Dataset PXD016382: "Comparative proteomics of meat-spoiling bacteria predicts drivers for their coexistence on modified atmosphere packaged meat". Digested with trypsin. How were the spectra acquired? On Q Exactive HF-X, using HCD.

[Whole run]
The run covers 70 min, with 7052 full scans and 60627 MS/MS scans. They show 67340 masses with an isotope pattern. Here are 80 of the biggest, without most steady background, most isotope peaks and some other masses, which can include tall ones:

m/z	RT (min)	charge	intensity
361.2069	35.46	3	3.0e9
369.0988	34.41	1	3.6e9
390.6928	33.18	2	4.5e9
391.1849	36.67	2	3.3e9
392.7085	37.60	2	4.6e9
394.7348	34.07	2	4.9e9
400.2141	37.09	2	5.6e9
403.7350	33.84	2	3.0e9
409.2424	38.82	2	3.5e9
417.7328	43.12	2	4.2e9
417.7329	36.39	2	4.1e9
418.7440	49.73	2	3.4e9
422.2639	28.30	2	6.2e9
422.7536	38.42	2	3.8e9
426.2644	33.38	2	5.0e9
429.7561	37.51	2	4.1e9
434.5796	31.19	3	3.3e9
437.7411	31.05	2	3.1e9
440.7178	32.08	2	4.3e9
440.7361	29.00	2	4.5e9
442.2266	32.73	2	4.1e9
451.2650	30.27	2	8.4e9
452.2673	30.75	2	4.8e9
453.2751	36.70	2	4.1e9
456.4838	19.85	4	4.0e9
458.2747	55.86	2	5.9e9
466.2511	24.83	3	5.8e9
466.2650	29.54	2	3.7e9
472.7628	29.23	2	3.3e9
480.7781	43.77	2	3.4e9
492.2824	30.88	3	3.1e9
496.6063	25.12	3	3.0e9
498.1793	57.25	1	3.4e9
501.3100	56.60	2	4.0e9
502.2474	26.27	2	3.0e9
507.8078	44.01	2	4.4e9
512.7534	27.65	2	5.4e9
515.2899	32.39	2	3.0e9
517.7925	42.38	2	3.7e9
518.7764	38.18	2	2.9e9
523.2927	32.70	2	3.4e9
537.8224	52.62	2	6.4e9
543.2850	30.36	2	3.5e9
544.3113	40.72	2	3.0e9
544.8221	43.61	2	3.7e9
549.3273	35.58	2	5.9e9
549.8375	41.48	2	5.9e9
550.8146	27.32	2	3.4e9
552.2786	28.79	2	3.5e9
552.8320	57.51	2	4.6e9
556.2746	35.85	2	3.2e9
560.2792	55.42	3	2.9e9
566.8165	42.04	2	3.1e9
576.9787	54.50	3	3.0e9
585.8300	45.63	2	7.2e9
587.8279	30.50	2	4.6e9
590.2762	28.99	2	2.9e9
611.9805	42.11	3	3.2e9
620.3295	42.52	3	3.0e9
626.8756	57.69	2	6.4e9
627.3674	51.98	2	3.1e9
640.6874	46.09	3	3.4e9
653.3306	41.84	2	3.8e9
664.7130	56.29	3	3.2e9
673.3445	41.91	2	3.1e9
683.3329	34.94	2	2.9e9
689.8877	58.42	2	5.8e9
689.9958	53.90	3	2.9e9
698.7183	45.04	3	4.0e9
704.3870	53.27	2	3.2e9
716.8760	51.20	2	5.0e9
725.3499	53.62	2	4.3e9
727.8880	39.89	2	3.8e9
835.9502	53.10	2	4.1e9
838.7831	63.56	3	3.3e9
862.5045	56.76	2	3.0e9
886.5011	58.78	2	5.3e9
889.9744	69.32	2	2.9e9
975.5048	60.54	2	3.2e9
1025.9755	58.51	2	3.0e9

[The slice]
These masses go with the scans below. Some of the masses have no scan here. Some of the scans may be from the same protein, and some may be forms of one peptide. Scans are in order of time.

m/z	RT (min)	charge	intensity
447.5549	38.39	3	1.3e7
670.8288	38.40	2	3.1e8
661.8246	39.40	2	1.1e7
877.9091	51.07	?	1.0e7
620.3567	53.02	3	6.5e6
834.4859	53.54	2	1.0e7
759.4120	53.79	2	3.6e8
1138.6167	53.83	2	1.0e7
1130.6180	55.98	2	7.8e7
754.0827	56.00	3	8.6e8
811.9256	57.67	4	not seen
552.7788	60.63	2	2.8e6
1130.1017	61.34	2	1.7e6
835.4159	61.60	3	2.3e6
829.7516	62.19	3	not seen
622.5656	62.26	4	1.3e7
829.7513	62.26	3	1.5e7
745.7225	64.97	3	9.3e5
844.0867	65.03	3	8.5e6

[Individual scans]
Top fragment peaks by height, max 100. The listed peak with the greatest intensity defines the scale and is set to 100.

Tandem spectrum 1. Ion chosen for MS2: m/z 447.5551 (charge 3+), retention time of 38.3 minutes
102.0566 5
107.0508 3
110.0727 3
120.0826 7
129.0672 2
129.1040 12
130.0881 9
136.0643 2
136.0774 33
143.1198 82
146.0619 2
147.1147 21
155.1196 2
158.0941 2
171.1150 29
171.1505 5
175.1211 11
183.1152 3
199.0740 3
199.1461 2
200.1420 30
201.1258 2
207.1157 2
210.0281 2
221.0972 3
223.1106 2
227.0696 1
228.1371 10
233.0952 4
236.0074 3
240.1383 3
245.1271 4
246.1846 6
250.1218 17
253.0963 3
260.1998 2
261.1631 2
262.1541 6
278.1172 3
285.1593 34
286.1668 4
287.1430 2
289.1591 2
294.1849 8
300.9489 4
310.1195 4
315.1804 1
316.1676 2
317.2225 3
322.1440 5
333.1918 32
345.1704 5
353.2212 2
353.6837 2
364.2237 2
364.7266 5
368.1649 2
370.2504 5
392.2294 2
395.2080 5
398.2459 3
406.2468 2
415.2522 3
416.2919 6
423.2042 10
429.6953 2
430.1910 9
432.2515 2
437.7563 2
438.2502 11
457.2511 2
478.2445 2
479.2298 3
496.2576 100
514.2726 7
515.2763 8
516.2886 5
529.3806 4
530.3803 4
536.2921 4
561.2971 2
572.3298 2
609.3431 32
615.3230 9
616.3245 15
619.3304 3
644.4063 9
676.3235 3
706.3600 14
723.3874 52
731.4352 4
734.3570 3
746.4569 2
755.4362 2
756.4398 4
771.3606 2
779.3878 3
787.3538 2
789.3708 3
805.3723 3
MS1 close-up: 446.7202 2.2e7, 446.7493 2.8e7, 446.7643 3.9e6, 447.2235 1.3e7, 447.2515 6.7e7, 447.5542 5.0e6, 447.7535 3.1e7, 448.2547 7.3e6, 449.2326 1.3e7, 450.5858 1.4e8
Rank 1: HDGILEDEDGIK
Est. probability: 0.90
Fragment matches: {"102.0566": "immonium E", "110.0727": "immonium H", "129.1040": "y1-H2O", "130.0881": "y1-NH3", "147.1147": "y1", "253.0963": "b2", "260.1998": "y2", "310.1195": "b3", "317.2225": "y3", "395.2080": "a4", "423.2042": "b4", "432.2515": "y4", "536.2921": "b5", "561.2971": "y5", "676.3235": "y6", "787.3538": "y7-H2O", "805.3723": "y7"}
Another precursor seems to contribute: GLNIYASR [z=2] - b2 171.1150, y1 175.1211, y2 262.1541, b3 285.1593, y3 333.1918, b4 398.2459, y4 496.2576, y5 609.3431, y6 723.3874

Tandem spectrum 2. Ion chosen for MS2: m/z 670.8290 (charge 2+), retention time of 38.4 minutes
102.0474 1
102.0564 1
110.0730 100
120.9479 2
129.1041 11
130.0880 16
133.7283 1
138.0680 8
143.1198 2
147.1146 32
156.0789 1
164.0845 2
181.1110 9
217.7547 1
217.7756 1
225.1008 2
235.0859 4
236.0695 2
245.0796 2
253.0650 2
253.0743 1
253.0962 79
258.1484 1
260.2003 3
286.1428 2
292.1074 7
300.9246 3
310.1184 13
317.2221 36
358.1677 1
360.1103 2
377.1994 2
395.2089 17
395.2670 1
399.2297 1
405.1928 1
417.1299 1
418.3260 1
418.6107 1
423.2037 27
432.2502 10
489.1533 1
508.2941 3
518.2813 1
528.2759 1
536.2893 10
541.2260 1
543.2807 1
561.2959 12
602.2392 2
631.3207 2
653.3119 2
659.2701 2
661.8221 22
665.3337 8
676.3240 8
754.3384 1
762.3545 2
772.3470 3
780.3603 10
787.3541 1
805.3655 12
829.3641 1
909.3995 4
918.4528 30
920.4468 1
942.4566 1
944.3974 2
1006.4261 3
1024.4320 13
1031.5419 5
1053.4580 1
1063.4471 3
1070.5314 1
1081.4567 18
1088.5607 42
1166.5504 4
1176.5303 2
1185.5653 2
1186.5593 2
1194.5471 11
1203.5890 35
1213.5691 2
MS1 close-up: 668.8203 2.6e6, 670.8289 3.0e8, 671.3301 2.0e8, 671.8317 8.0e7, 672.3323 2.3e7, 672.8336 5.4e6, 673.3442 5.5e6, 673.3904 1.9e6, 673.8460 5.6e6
The same neutral mass as scan 1, in a different charge state and at about the same time. Recurring here: that scan's b5, y1, y2, y3, y4, y5, y6 and y7.
Rank 1: HDGILEDEDGIK
Est. probability: 0.99
Fragment matches: {"102.0564": "immonium E", "110.0730": "immonium H", "129.1041": "y1-H2O", "130.0880": "y1-NH3", "147.1146": "y1", "225.1008": "a2", "235.0859": "b2-H2O", "245.0796": "int(ED)", "253.0962": "b2", "260.2003": "y2", "286.1428": "int(DGI)", "292.1074": "b3-H2O", "310.1184": "b3", "317.2221": "y3", "358.1677": "int(LED)", "360.1103": "int(DED)", "395.2089": "a4", "399.2297": "int(DGIL)", "405.1928": "b4-H2O", "417.1299": "int(DEDG)", "423.2037": "b4", "432.2502": "y4", "489.1533": "int(EDED)", "508.2941": "a5", "518.2813": "b5-H2O", "536.2893": "b5", "543.2807": "y5-H2O", "561.2959": "y5", "661.8221": "precursor-H2O 2+", "665.3337": "b6", "676.3240": "y6", "762.3545": "b7-H2O", "780.3603": "b7", "787.3541": "y7-H2O", "805.3655": "y7", "909.3995": "b8", "918.4528": "y8", "1006.4261": "b9-H2O", "1024.4320": "b9", "1031.5419": "y9", "1053.4580": "a10", "1063.4471": "b10-H2O", "1081.4567": "b10", "1088.5607": "y10", "1166.5504": "a11", "1176.5303": "b11-H2O", "1186.5593": "y11-NH3", "1194.5471": "b11", "1203.5890": "y11"}

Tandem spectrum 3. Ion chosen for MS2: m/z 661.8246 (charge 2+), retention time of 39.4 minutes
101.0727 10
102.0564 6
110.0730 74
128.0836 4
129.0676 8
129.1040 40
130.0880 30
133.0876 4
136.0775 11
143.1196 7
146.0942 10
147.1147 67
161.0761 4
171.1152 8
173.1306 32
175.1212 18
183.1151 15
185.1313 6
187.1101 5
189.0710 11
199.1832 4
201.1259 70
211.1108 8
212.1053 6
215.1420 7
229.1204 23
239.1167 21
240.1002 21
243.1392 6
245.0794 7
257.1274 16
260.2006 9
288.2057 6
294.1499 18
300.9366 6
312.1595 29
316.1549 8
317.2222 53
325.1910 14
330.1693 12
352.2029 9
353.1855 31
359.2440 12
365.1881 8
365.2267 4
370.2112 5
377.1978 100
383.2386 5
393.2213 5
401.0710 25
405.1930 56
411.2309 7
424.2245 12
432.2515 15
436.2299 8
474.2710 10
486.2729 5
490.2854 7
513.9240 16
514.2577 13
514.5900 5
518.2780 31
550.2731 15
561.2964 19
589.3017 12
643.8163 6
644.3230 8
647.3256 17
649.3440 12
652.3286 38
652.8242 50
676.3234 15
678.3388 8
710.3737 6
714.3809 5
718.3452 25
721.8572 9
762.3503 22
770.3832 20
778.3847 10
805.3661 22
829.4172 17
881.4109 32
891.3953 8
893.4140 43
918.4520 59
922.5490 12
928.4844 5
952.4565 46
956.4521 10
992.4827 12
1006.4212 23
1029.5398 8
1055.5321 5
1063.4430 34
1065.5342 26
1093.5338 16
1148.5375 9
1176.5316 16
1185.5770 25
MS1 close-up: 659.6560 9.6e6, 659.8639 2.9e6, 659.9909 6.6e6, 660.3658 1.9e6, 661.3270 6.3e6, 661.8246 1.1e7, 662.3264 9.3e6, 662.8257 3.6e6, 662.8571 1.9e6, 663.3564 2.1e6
Relative to scan 2, this peptide measures about 18.01 Da lighter. The peaks in common include that scan's y1, y2, y3, y4, y5, y6, y7 and y8. Shifted by that mass: scan 2's b4 to 405.1930, b5 to 518.2780, b6 to 647.3256, b7 to 762.3503, b8 to 891.3953.
Rank 1: HD[Dehydrated]GILEDEDGIK
Est. probability: 0.85
Fragment matches: {"102.0564": "immonium E", "110.0730": "immonium H", "129.1040": "y1-H2O", "130.0880": "y1-NH3", "147.1147": "y1", "260.2006": "y2", "317.2222": "y3", "377.1978": "a4", "405.1930": "b4", "432.2515": "y4", "490.2854": "a5", "518.2780": "b5", "561.2964": "y5", "647.3256": "b6", "652.8242": "precursor-H2O 2+", "676.3234": "y6", "762.3503": "b7", "805.3661": "y7", "891.3953": "b8", "918.4520": "y8", "1006.4212": "b9", "1063.4430": "b10", "1148.5375": "a11", "1176.5316": "b11", "1185.5770": "y11"}

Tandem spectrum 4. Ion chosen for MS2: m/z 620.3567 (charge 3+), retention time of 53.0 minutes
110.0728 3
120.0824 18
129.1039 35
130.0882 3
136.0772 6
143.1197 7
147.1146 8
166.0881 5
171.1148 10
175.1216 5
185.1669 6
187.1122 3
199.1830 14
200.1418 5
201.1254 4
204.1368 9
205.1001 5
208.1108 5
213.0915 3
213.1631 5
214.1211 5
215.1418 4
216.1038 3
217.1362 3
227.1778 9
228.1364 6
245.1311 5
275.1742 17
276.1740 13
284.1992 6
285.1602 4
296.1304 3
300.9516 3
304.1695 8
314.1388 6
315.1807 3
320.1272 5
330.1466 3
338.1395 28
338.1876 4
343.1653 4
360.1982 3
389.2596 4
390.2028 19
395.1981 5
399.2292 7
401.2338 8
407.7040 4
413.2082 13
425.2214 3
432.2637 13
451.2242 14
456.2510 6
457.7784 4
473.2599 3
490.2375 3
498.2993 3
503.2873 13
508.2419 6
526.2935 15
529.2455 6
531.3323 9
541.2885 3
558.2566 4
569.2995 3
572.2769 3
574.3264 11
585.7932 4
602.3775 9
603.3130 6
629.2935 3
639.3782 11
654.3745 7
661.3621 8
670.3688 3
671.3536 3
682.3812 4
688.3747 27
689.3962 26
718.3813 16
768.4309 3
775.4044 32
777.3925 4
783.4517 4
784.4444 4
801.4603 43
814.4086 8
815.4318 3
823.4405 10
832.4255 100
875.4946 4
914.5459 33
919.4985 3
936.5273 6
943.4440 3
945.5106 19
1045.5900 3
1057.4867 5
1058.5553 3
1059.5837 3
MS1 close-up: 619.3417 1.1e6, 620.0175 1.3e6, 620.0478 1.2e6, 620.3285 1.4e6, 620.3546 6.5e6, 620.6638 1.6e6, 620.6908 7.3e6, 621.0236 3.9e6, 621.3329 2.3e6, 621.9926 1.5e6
Rank 1: FKPDTVILLGGGSALDAGK
Est. probability: 0.99
Fragment matches: {"120.0824": "immonium F", "129.1039": "y1-H2O", "130.0882": "y1-NH3", "143.1197": "int(LG-CO)", "147.1146": "y1", "171.1148": "int(LG)", "185.1669": "int(VI-CO)", "187.1122": "y2-NH3", "199.1830": "int(IL-CO)", "201.1254": "int(TV)", "204.1368": "y2", "213.0915": "int(PD)", "213.1631": "int(VI)", "227.1778": "int(IL)", "228.1364": "int(LGG)", "275.1742": "y3", "276.1740": "b2", "284.1992": "int(LLG)", "285.1602": "int(LGGG)", "314.1388": "int(PDT)", "390.2028": "y4", "401.2338": "b7 2+", "413.2082": "int(PDTV)", "457.7784": "b8 2+", "473.2599": "y11 2+", "503.2873": "y5", "526.2935": "int(PDTVI)", "572.2769": "b5-NH3", "574.3264": "y6", "639.3782": "int(PDTVIL)", "661.3621": "y7", "670.3688": "b6-H2O", "671.3536": "b6-NH3", "688.3747": "b6", "718.3813": "y8", "775.4044": "y9", "783.4517": "b7-H2O", "801.4603": "b7", "814.4086": "y10-H2O", "832.4255": "y10", "914.5459": "b8", "945.5106": "y11"}

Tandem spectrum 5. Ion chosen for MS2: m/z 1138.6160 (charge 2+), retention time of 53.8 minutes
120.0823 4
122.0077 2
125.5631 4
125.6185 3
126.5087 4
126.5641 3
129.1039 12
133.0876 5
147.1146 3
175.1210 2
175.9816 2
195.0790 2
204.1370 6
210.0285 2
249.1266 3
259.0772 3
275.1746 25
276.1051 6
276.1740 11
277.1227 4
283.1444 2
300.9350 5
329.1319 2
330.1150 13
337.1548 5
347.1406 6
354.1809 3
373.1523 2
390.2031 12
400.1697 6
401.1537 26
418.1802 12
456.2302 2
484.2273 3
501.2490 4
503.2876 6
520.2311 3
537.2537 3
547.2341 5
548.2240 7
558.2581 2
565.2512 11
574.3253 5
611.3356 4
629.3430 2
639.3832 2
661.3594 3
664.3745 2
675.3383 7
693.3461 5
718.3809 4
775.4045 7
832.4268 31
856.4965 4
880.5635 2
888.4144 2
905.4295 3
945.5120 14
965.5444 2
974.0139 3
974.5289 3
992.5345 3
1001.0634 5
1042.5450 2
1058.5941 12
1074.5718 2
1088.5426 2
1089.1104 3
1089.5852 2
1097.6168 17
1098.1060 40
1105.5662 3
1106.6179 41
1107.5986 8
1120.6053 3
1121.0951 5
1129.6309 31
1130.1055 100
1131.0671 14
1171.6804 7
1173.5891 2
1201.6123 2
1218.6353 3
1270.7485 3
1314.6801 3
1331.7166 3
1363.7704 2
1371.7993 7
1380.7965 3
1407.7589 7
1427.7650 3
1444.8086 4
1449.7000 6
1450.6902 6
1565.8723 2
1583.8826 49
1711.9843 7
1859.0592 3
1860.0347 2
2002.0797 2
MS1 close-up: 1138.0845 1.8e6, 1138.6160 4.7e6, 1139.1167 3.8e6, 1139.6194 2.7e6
Against scan 4, the neutral mass is about 417.17 Da heavier. Recurring here: scan 4's y4, y5, y6, y7, y8, y9, y10 and y11. Shifted by that mass: scan 4's b2 to 693.3461 (b6 here), b7 to 1218.6353 (b11 here), b8 to 1331.7166 (b12 here).
Rank 1: QM[Oxidation]AAFKPDTVILLGGGSALDAGK
Est. probability: 0.99
Fragment matches: {"120.0823": "immonium F", "129.1039": "y1-H2O", "147.1146": "y1", "204.1370": "y2", "259.0772": "b2-NH3", "275.1746": "y3", "276.1051": "b2", "276.1740": "int(FK)", "283.1444": "b3-CH4SO", "329.1319": "b3-H2O", "330.1150": "b3-NH3", "347.1406": "b3", "354.1809": "b4-CH4SO", "390.2031": "y4", "400.1697": "b4-H2O", "401.1537": "b4-NH3", "418.1802": "b4", "501.2490": "b5-CH4SO", "503.2876": "y5", "537.2537": "a5", "547.2341": "b5-H2O", "548.2240": "b5-NH3", "565.2512": "b5", "574.3253": "y6", "639.3832": "int(PDTVIL)", "661.3594": "y7", "675.3383": "b6-H2O", "693.3461": "b6", "718.3809": "y8", "775.4045": "y9", "832.4268": "y10", "856.4965": "y18 2+", "905.4295": "b8", "945.5120": "y11", "965.5444": "y20 2+", "992.5345": "b20-H2O 2+", "1001.0634": "y21 2+", "1058.5941": "y12", "1106.6179": "precursor-CH4SO 2+", "1130.1055": "precursor-NH3 2+", "1171.6804": "y13", "1201.6123": "b11-NH3", "1218.6353": "b11", "1270.7485": "y14", "1314.6801": "b12-NH3", "1331.7166": "b12", "1371.7993": "y15", "1380.7965": "b13-CH4SO", "1427.7650": "b13-NH3", "1444.8086": "b13", "1565.8723": "y17-H2O", "1583.8826": "y17", "1711.9843": "y18", "1859.0592": "y19"}

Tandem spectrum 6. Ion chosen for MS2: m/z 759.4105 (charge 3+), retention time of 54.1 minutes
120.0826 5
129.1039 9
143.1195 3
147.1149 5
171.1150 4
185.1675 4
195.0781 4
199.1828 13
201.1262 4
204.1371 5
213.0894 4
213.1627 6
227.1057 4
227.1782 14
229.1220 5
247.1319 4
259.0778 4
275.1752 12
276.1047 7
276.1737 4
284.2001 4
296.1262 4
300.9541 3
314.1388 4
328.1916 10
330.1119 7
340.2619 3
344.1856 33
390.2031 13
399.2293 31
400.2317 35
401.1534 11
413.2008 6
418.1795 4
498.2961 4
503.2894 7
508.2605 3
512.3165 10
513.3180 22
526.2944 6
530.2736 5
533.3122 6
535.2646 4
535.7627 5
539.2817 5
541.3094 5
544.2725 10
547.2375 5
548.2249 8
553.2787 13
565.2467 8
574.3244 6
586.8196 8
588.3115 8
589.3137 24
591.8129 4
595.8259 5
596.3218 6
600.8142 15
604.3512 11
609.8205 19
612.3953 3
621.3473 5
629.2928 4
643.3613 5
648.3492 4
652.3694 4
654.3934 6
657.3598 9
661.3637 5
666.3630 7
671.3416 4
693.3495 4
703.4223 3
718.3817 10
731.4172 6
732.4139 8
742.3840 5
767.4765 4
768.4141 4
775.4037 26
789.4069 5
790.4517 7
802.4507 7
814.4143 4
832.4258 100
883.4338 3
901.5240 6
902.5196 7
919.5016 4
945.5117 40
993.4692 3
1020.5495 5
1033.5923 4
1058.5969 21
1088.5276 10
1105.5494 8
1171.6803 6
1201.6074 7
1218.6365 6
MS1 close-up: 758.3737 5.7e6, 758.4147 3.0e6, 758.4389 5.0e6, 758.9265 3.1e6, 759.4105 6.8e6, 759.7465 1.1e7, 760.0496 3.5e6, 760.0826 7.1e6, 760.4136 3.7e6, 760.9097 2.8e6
The same neutral mass as scan 5, in a different charge state and at about the same time. Shared peaks include scan 5's y6, y7, y8, y9, y10, y11, y12 and y13.
Rank 1: QM[Oxidation]AAFKPDTVILLGGGSALDAGK
Est. probability: 0.99
Fragment matches: {"120.0826": "immonium F", "129.1039": "y1-H2O", "143.1195": "int(LG-CO)", "147.1149": "y1", "171.1150": "int(LG)", "185.1675": "int(VI-CO)", "199.1828": "int(IL-CO)", "201.1262": "int(TV)", "204.1371": "y2", "213.0894": "int(PD)", "213.1627": "int(VI)", "227.1782": "int(IL)", "229.1220": "int(LD)", "259.0778": "b2-NH3", "275.1752": "y3", "276.1047": "b2", "276.1737": "int(FK)", "284.2001": "int(LLG)", "296.1262": "int(PDT-H2O)", "314.1388": "int(PDT)", "330.1119": "b3-NH3", "340.2619": "int(ILL)", "390.2031": "y4", "401.1534": "b4-NH3", "418.1795": "b4", "503.2894": "y5", "526.2944": "int(PDTVI)", "544.2725": "b10-H2O 2+", "547.2375": "b5-H2O", "548.2249": "b5-NH3", "553.2787": "b10 2+", "565.2467": "b5", "574.3244": "y6", "600.8142": "b11-H2O 2+", "609.8205": "b11 2+", "657.3598": "b12-H2O 2+", "661.3637": "y7", "666.3630": "b12 2+", "693.3495": "b6", "718.3817": "y8", "775.4037": "y9", "814.4143": "y10-H2O", "832.4258": "y10", "945.5117": "y11", "1058.5969": "y12", "1088.5276": "b10-NH3", "1105.5494": "b10", "1171.6803": "y13", "1201.6074": "b11-NH3", "1218.6365": "b11"}

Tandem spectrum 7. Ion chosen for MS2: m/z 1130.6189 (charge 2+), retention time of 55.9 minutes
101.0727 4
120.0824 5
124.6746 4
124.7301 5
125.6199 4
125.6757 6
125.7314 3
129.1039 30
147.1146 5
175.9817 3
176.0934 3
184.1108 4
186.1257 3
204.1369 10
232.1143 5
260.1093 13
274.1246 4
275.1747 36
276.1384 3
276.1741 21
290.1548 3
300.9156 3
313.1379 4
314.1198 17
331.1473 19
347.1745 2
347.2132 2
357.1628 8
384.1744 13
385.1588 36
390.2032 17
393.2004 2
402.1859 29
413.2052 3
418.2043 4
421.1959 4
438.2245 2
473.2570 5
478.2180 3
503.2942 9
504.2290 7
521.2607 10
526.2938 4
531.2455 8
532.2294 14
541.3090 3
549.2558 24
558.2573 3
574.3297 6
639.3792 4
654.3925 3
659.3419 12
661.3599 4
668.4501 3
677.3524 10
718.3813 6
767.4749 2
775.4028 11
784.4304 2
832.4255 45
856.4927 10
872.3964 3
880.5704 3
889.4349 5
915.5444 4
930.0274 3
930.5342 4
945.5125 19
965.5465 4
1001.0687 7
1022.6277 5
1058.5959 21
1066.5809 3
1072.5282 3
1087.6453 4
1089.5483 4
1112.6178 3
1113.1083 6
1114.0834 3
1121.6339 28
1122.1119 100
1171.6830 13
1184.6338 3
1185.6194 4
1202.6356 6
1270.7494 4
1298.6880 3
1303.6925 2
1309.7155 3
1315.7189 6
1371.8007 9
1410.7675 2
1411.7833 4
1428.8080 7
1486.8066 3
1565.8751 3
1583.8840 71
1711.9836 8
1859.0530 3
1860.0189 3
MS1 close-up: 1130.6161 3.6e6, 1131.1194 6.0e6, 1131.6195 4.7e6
Against scan 6, the neutral mass is about 15.99 Da lighter. The peaks in common include scan 6's y6, y7, y8, y9, y10, y11, y12 and y13. Moved by the same mass: that scan's b4 to 402.1859, b5 to 549.2558, b6 to 677.3524, b10 to 1089.5483, b11 to 1202.6356.
Rank 1: QMAAFKPDTVILLGGGSALDAGK
Est. probability: 0.99
Fragment matches: {"101.0727": "a1", "120.0824": "immonium F", "129.1039": "y1-H2O", "147.1146": "y1", "186.1257": "y2-H2O", "204.1369": "y2", "232.1143": "a2", "260.1093": "b2", "274.1246": "int(MAA)", "275.1747": "y3", "276.1741": "int(FK)", "290.1548": "int(AAF)", "313.1379": "b3-H2O", "314.1198": "b3-NH3", "331.1473": "b3", "347.2132": "int(AFK)", "384.1744": "b4-H2O", "385.1588": "b4-NH3", "390.2032": "y4", "402.1859": "b4", "413.2052": "int(PDTV)", "421.1959": "int(MAAF)", "473.2570": "y11 2+", "521.2607": "a5", "526.2938": "int(PDTVI)", "531.2455": "b5-H2O", "532.2294": "b5-NH3", "549.2558": "b5", "574.3297": "y6", "639.3792": "int(PDTVIL)", "659.3419": "b6-H2O", "661.3599": "y7", "677.3524": "b6", "718.3813": "y8", "775.4028": "y9", "832.4255": "y10", "856.4927": "y18 2+", "889.4349": "b8", "930.0274": "y19 2+", "930.5342": "y19 2+ iso1", "945.5125": "y11", "965.5465": "y20 2+", "1001.0687": "y21 2+", "1058.5959": "y12", "1066.5809": "y22 2+", "1072.5282": "b10-NH3", "1089.5483": "b10", "1122.1119": "precursor-NH3 2+", "1171.6830": "y13", "1184.6338": "b11-H2O", "1185.6194": "b11-NH3", "1202.6356": "b11", "1270.7494": "y14", "1298.6880": "b12-NH3", "1315.7189": "b12", "1371.8007": "y15", "1411.7833": "b13-NH3", "1428.8080": "b13", "1565.8751": "y17-H2O", "1583.8840": "y17", "1711.9836": "y18", "1859.0530": "y19"}

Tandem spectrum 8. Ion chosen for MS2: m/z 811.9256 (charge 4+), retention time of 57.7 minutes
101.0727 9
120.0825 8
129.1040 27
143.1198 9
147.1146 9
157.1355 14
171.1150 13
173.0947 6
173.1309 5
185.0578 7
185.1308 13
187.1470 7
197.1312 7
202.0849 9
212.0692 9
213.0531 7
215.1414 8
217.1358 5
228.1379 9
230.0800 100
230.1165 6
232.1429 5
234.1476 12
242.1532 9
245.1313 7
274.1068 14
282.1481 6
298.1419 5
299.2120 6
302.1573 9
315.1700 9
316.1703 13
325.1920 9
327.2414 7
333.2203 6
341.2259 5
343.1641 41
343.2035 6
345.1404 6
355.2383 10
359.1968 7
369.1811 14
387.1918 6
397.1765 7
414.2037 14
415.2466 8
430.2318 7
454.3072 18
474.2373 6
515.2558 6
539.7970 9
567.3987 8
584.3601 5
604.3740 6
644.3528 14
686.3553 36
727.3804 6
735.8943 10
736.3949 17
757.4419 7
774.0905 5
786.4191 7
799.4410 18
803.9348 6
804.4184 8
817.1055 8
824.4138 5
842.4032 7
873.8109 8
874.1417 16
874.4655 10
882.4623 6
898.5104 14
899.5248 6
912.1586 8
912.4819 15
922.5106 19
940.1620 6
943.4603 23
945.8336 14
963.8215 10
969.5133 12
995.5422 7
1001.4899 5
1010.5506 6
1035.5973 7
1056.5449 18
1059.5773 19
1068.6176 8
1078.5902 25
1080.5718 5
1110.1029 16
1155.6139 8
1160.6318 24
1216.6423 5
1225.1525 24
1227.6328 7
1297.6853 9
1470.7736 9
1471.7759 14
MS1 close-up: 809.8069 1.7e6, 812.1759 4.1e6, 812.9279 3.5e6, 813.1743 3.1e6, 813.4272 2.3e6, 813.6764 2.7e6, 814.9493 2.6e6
Rank 1: LTQMVAIPTTSGTGSEVTPFAVITDDQTHVK
Est. probability: 0.90
Fragment matches: {"101.0727": "immonium Q", "120.0825": "immonium F", "129.1040": "y1-H2O", "147.1146": "y1", "187.1470": "a2", "197.1312": "b2-H2O", "215.1414": "b2", "325.1920": "b3-H2O", "343.2035": "b3", "474.2373": "b4", "644.3528": "b6", "727.3804": "y6", "735.8943": "y13 2+", "736.3949": "y13 2+ iso1", "757.4419": "b7", "786.4191": "y14 2+", "842.4032": "y7", "943.4603": "y8", "1056.5449": "y9", "1155.6139": "y10", "1470.7736": "y13", "1471.7759": "y13 iso1"}

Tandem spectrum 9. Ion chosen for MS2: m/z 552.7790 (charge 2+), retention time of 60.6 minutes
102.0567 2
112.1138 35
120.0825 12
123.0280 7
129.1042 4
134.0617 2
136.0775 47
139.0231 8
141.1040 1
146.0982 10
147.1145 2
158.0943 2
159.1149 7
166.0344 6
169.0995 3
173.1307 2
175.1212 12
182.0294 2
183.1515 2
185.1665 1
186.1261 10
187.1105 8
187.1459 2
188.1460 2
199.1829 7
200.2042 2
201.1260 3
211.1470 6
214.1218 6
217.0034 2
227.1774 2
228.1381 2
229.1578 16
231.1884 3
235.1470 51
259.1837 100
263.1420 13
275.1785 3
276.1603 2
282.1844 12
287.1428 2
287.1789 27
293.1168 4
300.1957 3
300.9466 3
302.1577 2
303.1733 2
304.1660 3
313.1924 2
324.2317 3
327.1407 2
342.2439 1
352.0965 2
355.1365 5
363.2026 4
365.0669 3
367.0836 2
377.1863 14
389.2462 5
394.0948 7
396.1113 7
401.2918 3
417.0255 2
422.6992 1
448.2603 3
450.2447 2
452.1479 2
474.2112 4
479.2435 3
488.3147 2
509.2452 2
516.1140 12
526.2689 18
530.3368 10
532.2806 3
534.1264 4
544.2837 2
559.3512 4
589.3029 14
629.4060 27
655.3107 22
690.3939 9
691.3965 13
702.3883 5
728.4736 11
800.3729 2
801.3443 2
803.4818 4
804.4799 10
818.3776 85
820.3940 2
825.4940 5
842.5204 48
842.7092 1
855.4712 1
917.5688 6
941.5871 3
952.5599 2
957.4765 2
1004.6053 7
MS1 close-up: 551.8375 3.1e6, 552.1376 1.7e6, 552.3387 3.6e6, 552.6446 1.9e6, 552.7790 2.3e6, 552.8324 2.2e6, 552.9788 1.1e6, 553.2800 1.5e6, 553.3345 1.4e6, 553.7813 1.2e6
Rank 1: no peptide assigned

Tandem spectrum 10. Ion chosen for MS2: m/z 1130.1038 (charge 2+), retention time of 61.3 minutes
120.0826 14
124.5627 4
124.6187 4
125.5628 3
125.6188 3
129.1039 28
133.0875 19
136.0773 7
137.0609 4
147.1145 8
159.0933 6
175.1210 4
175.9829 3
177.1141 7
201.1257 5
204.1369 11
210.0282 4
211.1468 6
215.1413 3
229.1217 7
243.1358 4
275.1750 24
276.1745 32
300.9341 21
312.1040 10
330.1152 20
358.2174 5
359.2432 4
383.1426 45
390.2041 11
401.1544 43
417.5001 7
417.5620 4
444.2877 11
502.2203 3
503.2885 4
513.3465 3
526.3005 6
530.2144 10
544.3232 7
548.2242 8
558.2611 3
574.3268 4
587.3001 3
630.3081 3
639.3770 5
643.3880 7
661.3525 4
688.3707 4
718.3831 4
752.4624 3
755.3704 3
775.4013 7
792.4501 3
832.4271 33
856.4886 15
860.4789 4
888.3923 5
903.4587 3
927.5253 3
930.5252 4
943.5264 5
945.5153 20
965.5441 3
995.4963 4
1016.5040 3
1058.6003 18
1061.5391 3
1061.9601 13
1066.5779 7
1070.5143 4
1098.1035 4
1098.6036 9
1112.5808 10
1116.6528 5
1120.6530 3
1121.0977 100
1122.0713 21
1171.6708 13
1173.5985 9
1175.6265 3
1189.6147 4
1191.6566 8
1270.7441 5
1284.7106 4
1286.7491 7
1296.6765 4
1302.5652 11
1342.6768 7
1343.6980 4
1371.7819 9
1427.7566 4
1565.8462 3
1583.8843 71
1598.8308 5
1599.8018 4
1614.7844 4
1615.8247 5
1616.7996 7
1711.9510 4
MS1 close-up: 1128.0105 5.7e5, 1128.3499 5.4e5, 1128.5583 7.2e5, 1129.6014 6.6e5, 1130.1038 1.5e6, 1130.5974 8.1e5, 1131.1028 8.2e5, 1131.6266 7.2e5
Relative to scan 6, this peptide measures about 17.02 Da lighter. The peaks in common include scan 6's y6, y7, y8, y9, y10, y11, y12 and y13. Shifted by that mass: that scan's b4 to 401.1544, b5 to 548.2242.
Rank 1: [Gln->pyro-Glu]-QM[Oxidation]AAFKPDTVILLGGGSALDAGK
Est. probability: 0.99
Fragment matches: {"120.0826": "immonium F", "129.1039": "y1-H2O", "147.1145": "y1", "201.1257": "int(TV)", "204.1369": "y2", "229.1217": "int(LD)", "275.1750": "y3", "276.1745": "int(FK)", "312.1040": "b3-H2O", "330.1152": "b3", "383.1426": "b4-H2O", "390.2041": "y4", "401.1544": "b4", "503.2885": "y5", "530.2144": "b5-H2O", "548.2242": "b5", "574.3268": "y6", "639.3770": "int(PDTVIL)", "661.3525": "y7", "718.3831": "y8", "755.3704": "b7-H2O", "775.4013": "y9", "792.4501": "y17 2+", "832.4271": "y10", "856.4886": "y18 2+", "888.3923": "b8", "945.5153": "y11", "965.5441": "y20 2+", "1058.6003": "y12", "1070.5143": "b10-H2O", "1098.1035": "precursor-CH4SO 2+", "1098.6036": "precursor-CH4SO 2+ iso1", "1121.0977": "precursor-H2O 2+", "1171.6708": "y13", "1270.7441": "y14", "1296.6765": "b12-H2O", "1371.7819": "y15", "1427.7566": "b13", "1565.8462": "y17-H2O", "1583.8843": "y17", "1598.8308": "b16", "1711.9510": "y18"}

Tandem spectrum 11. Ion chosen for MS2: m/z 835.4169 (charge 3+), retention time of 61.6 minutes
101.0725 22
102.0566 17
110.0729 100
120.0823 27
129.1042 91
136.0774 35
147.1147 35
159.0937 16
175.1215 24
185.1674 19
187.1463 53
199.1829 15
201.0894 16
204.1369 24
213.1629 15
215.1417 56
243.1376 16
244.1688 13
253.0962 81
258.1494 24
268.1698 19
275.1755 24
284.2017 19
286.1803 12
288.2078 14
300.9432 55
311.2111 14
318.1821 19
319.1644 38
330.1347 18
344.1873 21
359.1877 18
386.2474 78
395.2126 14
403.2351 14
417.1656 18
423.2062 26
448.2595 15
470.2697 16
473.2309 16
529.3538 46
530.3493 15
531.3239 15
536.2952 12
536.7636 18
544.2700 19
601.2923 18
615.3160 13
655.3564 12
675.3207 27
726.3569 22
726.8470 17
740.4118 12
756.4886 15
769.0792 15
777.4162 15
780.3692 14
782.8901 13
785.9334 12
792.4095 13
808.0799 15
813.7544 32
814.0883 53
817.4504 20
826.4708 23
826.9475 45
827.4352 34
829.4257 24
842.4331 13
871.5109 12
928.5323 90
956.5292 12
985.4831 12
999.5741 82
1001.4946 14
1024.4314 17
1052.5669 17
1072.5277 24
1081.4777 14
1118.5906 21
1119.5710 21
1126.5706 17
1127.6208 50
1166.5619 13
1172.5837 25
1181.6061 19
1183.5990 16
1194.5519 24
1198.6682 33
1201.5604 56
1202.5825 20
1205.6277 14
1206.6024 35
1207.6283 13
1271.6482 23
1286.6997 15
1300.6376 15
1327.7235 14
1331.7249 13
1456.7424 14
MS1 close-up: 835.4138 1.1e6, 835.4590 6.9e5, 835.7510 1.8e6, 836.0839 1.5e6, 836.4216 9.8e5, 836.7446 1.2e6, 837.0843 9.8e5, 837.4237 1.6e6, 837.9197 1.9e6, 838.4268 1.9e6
Rank 1: HDGILEDEDGIKELFM[Oxidation]ELQQK with an M+1 precursor
Est. probability: 0.90
Fragment matches: {"101.0725": "immonium Q", "102.0566": "immonium E", "110.0729": "immonium H", "120.0823": "immonium F", "129.1042": "y1-H2O", "147.1147": "y1", "253.0962": "b2", "258.1494": "y2-NH3", "275.1755": "y2", "395.2126": "a4", "403.2351": "y3", "423.2062": "b4", "536.2952": "b5", "655.3564": "y10 2+", "726.3569": "b13 2+", "740.4118": "y12 2+", "780.3692": "b7", "782.8901": "b14 2+", "792.4095": "y6", "813.7544": "precursor-CH4SO 3+", "814.0883": "precursor-CH4SO 3+ iso1", "1024.4314": "b9", "1052.5669": "y8", "1181.6061": "y9", "1183.5990": "y20 2+", "1194.5519": "b11"}

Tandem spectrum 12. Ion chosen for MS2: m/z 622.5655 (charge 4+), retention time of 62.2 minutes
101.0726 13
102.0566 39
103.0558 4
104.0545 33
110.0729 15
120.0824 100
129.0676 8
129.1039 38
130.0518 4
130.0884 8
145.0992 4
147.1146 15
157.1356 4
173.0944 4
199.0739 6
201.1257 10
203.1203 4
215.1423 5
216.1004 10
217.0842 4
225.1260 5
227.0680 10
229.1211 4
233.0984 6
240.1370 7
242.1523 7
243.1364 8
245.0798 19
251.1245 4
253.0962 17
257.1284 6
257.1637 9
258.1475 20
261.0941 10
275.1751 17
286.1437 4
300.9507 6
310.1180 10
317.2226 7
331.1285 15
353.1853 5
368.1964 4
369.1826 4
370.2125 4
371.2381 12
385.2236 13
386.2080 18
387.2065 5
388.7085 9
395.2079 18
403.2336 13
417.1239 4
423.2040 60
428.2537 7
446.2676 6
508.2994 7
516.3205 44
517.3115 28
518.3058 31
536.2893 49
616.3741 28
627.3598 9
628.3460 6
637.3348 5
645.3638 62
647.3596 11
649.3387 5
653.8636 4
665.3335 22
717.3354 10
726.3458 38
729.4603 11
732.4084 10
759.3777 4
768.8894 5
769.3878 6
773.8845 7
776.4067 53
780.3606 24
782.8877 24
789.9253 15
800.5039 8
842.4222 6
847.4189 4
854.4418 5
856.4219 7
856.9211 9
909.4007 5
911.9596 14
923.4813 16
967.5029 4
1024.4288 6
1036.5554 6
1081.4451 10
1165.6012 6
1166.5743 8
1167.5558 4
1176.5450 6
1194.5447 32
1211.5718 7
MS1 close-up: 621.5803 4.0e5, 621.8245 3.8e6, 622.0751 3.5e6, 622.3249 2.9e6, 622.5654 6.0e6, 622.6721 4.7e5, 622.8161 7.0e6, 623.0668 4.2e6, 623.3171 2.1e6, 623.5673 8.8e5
Compared with scan 1, the neutral mass is about 1146.59 Da heavier. Recurring here: that scan's b2, b3, b4, b5 and y1.
Rank 1: HDGILEDEDGIKELFMELQQK
Est. probability: 0.99
Fragment matches: {"101.0726": "immonium Q", "102.0566": "immonium E", "104.0545": "immonium M", "110.0729": "immonium H", "120.0824": "immonium F", "129.1039": "y1-H2O", "130.0884": "y1-NH3", "147.1146": "y1", "215.1423": "int(LE-CO)", "217.0842": "int(ED-CO)", "225.1260": "int(LE-H2O)", "227.0680": "int(ED-H2O)", "233.0984": "int(ME-CO)", "242.1523": "int(LQ)", "243.1364": "int(LE)", "245.0798": "int(ED)", "253.0962": "b2", "257.1284": "int(QQ)", "257.1637": "y2-H2O", "258.1475": "y2-NH3", "261.0941": "int(ME)", "275.1751": "y2", "286.1437": "int(DGI)", "310.1180": "b3", "370.2125": "int(LQQ)", "385.2236": "y3-H2O", "386.2080": "y3-NH3", "388.7085": "y6 2+", "395.2079": "a4", "403.2336": "y3", "423.2040": "b4", "428.2537": "int(GIKE)", "516.3205": "y4", "518.3058": "int(KELF)", "536.2893": "b5", "627.3598": "y5-H2O", "637.3348": "a6", "645.3638": "y5", "647.3596": "y10 2+", "665.3335": "b6", "717.3354": "b13-H2O 2+", "726.3458": "b13 2+", "732.4084": "y12 2+", "759.3777": "y6-NH3", "773.8845": "b14-H2O 2+", "776.4067": "y6", "780.3606": "b7", "782.8877": "b14 2+", "789.9253": "y13 2+", "847.4189": "b15-H2O 2+", "854.4418": "y14 2+", "856.4219": "b15 2+", "856.9211": "b15 2+ iso1", "909.4007": "b8", "911.9596": "y15 2+", "923.4813": "y7", "1024.4288": "b9", "1036.5554": "y8", "1165.6012": "y9", "1194.5447": "b11"}

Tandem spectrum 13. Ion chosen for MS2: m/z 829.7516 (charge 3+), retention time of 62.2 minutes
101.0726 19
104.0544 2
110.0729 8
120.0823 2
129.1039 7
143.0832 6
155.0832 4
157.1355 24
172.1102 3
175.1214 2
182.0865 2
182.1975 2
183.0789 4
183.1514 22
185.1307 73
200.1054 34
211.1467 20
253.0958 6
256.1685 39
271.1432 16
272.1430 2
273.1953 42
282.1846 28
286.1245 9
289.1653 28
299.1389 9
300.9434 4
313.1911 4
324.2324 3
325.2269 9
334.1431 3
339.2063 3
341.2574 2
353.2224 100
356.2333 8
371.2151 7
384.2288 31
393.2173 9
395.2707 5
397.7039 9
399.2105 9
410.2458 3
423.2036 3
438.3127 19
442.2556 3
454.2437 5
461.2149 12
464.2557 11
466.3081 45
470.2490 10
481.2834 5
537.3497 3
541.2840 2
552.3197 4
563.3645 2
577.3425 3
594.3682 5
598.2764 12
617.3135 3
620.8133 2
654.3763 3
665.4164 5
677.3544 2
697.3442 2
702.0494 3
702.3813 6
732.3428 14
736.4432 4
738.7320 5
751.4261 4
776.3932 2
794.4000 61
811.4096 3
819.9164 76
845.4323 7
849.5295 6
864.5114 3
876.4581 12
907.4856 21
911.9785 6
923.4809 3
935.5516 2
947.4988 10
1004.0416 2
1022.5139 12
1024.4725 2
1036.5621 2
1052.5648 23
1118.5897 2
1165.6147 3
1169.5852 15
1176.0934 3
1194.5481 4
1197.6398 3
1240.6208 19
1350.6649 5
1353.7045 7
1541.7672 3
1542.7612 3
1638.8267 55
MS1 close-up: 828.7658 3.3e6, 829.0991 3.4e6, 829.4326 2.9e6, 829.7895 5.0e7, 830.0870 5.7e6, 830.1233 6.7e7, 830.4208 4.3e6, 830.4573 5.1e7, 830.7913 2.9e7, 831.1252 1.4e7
The same neutral mass as scan 12, in a different charge state and at about the same time. Shared peaks include that scan's b2, b4, b11, y6, y7, y8 and y9.
Rank 1: HDGILEDEDGIKELFMELQQK
Est. probability: 0.75
Fragment matches: {"101.0726": "immonium Q", "104.0544": "immonium M", "110.0729": "immonium H", "120.0823": "immonium F", "129.1039": "y1-H2O", "253.0958": "b2", "423.2036": "b4", "776.3932": "y6", "845.4323": "y14-H2O 2+", "923.4809": "y7", "1036.5621": "y8", "1165.6147": "y9", "1194.5481": "b11"}

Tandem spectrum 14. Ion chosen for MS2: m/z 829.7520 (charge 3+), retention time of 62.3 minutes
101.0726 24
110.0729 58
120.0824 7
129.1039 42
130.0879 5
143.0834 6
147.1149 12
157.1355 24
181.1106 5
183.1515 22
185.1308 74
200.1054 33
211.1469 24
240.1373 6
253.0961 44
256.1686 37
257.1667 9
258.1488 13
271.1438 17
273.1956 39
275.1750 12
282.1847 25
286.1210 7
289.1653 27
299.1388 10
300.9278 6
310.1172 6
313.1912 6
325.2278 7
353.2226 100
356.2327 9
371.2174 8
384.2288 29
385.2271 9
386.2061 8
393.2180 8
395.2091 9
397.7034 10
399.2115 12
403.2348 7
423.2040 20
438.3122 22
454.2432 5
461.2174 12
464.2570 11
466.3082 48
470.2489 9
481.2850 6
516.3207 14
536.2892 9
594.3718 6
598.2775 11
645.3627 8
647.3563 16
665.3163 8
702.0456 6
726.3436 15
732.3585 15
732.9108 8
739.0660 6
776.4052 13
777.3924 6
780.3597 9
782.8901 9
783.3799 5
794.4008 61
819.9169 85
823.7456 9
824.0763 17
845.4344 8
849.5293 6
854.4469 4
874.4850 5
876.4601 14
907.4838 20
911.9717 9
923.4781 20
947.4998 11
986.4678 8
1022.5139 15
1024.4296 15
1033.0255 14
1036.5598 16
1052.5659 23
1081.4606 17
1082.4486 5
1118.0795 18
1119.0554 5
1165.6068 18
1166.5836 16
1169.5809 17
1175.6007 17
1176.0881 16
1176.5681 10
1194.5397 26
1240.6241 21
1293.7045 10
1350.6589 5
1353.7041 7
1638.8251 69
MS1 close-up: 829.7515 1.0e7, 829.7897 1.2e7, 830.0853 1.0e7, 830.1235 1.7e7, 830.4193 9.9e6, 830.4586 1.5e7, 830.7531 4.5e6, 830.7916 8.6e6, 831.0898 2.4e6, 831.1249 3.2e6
The same neutral mass as scan 12, at another charge and at about the same time. The peaks in common include that scan's y4, y5, y6, y7, y8, y9, y10 2+ and y14 2+.
Rank 1: HDGILEDEDGIKELFMELQQK
Est. probability: 0.99
Fragment matches: {"101.0726": "immonium Q", "110.0729": "immonium H", "120.0824": "immonium F", "129.1039": "y1-H2O", "130.0879": "y1-NH3", "147.1149": "y1", "253.0961": "b2", "258.1488": "y2-NH3", "275.1750": "y2", "310.1172": "b3", "385.2271": "y3-H2O", "386.2061": "y3-NH3", "395.2091": "a4", "403.2348": "y3", "423.2040": "b4", "516.3207": "y4", "536.2892": "b5", "645.3627": "y5", "647.3563": "y10 2+", "726.3436": "b13 2+", "776.4052": "y6", "780.3597": "b7", "782.8901": "b14 2+", "823.7456": "precursor-H2O 3+", "824.0763": "precursor-NH3 3+", "845.4344": "y14-H2O 2+", "854.4469": "y14 2+", "923.4781": "y7", "986.4678": "b17 2+", "1024.4296": "b9", "1033.0255": "y17 2+", "1036.5598": "y8", "1081.4606": "b10", "1118.0795": "y19 2+", "1165.6068": "y9", "1166.5836": "y20-H2O 2+", "1175.6007": "y20 2+", "1194.5397": "b11", "1293.7045": "y10"}

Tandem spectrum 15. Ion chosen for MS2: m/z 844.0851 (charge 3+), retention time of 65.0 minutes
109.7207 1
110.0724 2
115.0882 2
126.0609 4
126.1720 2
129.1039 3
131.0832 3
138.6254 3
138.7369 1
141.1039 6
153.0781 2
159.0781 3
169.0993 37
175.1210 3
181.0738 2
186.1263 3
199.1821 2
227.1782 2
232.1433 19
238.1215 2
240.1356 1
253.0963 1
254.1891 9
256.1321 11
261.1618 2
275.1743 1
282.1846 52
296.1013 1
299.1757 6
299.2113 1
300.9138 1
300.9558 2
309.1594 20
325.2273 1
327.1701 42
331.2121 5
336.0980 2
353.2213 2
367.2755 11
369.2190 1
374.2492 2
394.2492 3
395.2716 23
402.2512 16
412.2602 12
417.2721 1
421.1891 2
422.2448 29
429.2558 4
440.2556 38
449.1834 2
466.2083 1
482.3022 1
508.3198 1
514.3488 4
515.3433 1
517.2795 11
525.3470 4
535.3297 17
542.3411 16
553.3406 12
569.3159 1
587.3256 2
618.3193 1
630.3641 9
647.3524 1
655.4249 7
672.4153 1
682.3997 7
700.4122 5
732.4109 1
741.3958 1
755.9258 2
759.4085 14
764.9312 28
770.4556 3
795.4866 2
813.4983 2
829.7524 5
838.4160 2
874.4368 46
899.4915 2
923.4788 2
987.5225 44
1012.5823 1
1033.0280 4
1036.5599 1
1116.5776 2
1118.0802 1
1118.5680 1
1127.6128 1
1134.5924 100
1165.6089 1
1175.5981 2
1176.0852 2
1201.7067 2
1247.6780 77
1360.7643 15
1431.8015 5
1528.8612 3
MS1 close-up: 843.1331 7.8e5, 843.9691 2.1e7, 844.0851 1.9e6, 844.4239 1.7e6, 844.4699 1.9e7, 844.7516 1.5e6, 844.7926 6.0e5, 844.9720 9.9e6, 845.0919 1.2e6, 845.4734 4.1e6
Rank 1: [Carbamyl]-HDGILEDEDGIKELFMELQQK
Est. probability: 0.40
Fragment matches: {"110.0724": "immonium H", "129.1039": "y1-H2O", "153.0781": "a1", "181.0738": "b1", "275.1743": "y2", "296.1013": "b2", "466.2083": "b4", "647.3524": "y10 2+", "732.4109": "y12 2+", "838.4160": "precursor-NH3 3+", "923.4788": "y7", "1033.0280": "y17 2+", "1036.5599": "y8", "1118.0802": "y19 2+", "1165.6089": "y9", "1175.5981": "y20 2+"}

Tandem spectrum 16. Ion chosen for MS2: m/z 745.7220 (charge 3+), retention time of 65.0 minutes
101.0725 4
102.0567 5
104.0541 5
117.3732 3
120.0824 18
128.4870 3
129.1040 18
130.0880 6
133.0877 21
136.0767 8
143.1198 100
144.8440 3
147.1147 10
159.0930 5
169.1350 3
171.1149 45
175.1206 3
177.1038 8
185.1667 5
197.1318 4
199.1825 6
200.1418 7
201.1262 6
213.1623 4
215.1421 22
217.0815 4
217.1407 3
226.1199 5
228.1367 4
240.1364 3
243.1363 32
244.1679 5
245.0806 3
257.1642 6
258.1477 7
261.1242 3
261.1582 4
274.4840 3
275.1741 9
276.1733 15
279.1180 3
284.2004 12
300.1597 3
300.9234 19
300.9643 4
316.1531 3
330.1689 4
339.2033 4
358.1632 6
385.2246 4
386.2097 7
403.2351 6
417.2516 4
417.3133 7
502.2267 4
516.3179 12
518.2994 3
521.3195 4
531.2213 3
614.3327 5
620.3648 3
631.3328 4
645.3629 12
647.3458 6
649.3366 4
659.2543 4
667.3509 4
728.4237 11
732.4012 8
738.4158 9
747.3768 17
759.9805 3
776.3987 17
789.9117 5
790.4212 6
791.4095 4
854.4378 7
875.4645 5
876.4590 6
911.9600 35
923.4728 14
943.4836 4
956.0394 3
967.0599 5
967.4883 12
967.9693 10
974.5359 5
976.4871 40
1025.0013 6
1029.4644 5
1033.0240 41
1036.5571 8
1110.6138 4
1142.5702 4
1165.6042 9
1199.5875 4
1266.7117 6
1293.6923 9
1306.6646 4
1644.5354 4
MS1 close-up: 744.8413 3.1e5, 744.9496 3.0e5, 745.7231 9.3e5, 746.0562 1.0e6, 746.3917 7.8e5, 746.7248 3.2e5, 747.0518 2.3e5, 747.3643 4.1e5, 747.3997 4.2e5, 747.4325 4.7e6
Against scan 12, the neutral mass is about 252.09 Da lighter. Shared peaks include scan 12's y7, y8, y9, y10 2+, y12 2+, y13 2+, y14 2+ and y15 2+. Moved by the same mass: scan 12's b4 to 171.1149 (b2 here), b5 to 284.2004 (b3 here).
Rank 1: GILEDEDGIKELFMELQQK
Est. probability: 0.99
Fragment matches: {"101.0725": "immonium Q", "102.0567": "immonium E", "104.0541": "immonium M", "120.0824": "immonium F", "129.1040": "y1-H2O", "130.0880": "y1-NH3", "143.1198": "a2", "147.1147": "y1", "171.1149": "b2", "215.1421": "int(LE-CO)", "217.0815": "int(ED-CO)", "243.1363": "int(LE)", "245.0806": "int(ED)", "257.1642": "y2-H2O", "258.1477": "y2-NH3", "275.1741": "y2", "279.1180": "int(FM)", "284.2004": "b3", "358.1632": "int(LED)", "385.2246": "y3-H2O", "386.2097": "y3-NH3", "403.2351": "y3", "516.3179": "y4", "518.2994": "int(KELF)", "645.3629": "y5", "647.3458": "y10 2+", "732.4012": "y12 2+", "776.3987": "y6", "789.9117": "y13 2+", "854.4378": "y14 2+", "911.9600": "y15 2+", "923.4728": "y7", "967.4883": "y16-H2O 2+", "967.9693": "y16-NH3 2+", "976.4871": "y16 2+", "1033.0240": "y17 2+", "1036.5571": "y8", "1165.6042": "y9", "1199.5875": "b11", "1293.6923": "y10"}

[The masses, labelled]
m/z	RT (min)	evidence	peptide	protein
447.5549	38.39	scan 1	HDGILEDEDGIK	adhE
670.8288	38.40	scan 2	HDGILEDEDGIK	adhE
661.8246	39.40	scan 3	HD[Dehydrated]GILEDEDGIK	adhE
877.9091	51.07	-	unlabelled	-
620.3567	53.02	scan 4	FKPDTVILLGGGSALDAGK	adhE
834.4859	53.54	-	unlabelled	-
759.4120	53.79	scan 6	QM[Oxidation]AAFKPDTVILLGGGSALDAGK	adhE
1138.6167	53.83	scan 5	QM[Oxidation]AAFKPDTVILLGGGSALDAGK	adhE
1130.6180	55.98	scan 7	QMAAFKPDTVILLGGGSALDAGK	adhE
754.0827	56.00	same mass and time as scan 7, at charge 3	QMAAFKPDTVILLGGGSALDAGK	adhE
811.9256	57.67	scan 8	LTQMVAIPTTSGTGSEVTPFAVITDDQTHVK	adhE
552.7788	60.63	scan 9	unlabelled	-
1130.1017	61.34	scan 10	[Gln->pyro-Glu]-QM[Oxidation]AAFKPDTVILLGGGSALDAGK	adhE
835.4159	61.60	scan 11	HDGILEDEDGIKELFM[Oxidation]ELQQK with an M+1 precursor	adhE
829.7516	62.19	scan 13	HDGILEDEDGIKELFMELQQK (uncertain)	adhE, if the peptide is right
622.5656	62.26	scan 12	HDGILEDEDGIKELFMELQQK	adhE
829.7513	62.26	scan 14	HDGILEDEDGIKELFMELQQK	adhE
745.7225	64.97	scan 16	GILEDEDGIKELFMELQQK	adhE
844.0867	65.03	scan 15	[Carbamyl]-HDGILEDEDGIKELFMELQQK (only a guess)	adhE, if the peptide is right

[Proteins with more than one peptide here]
- Scans 1, 2, 3, 4, 5, 6, 7, 8, 10, 11, 12, 14 and 16: 6 peptides of Aldehyde-alcohol dehydrogenase (adhE, A0ABS7V234). These scans cover residues 554-576, 588-608 and 624-654 of its 900 residues. Scans 13 and 15 may belong here too.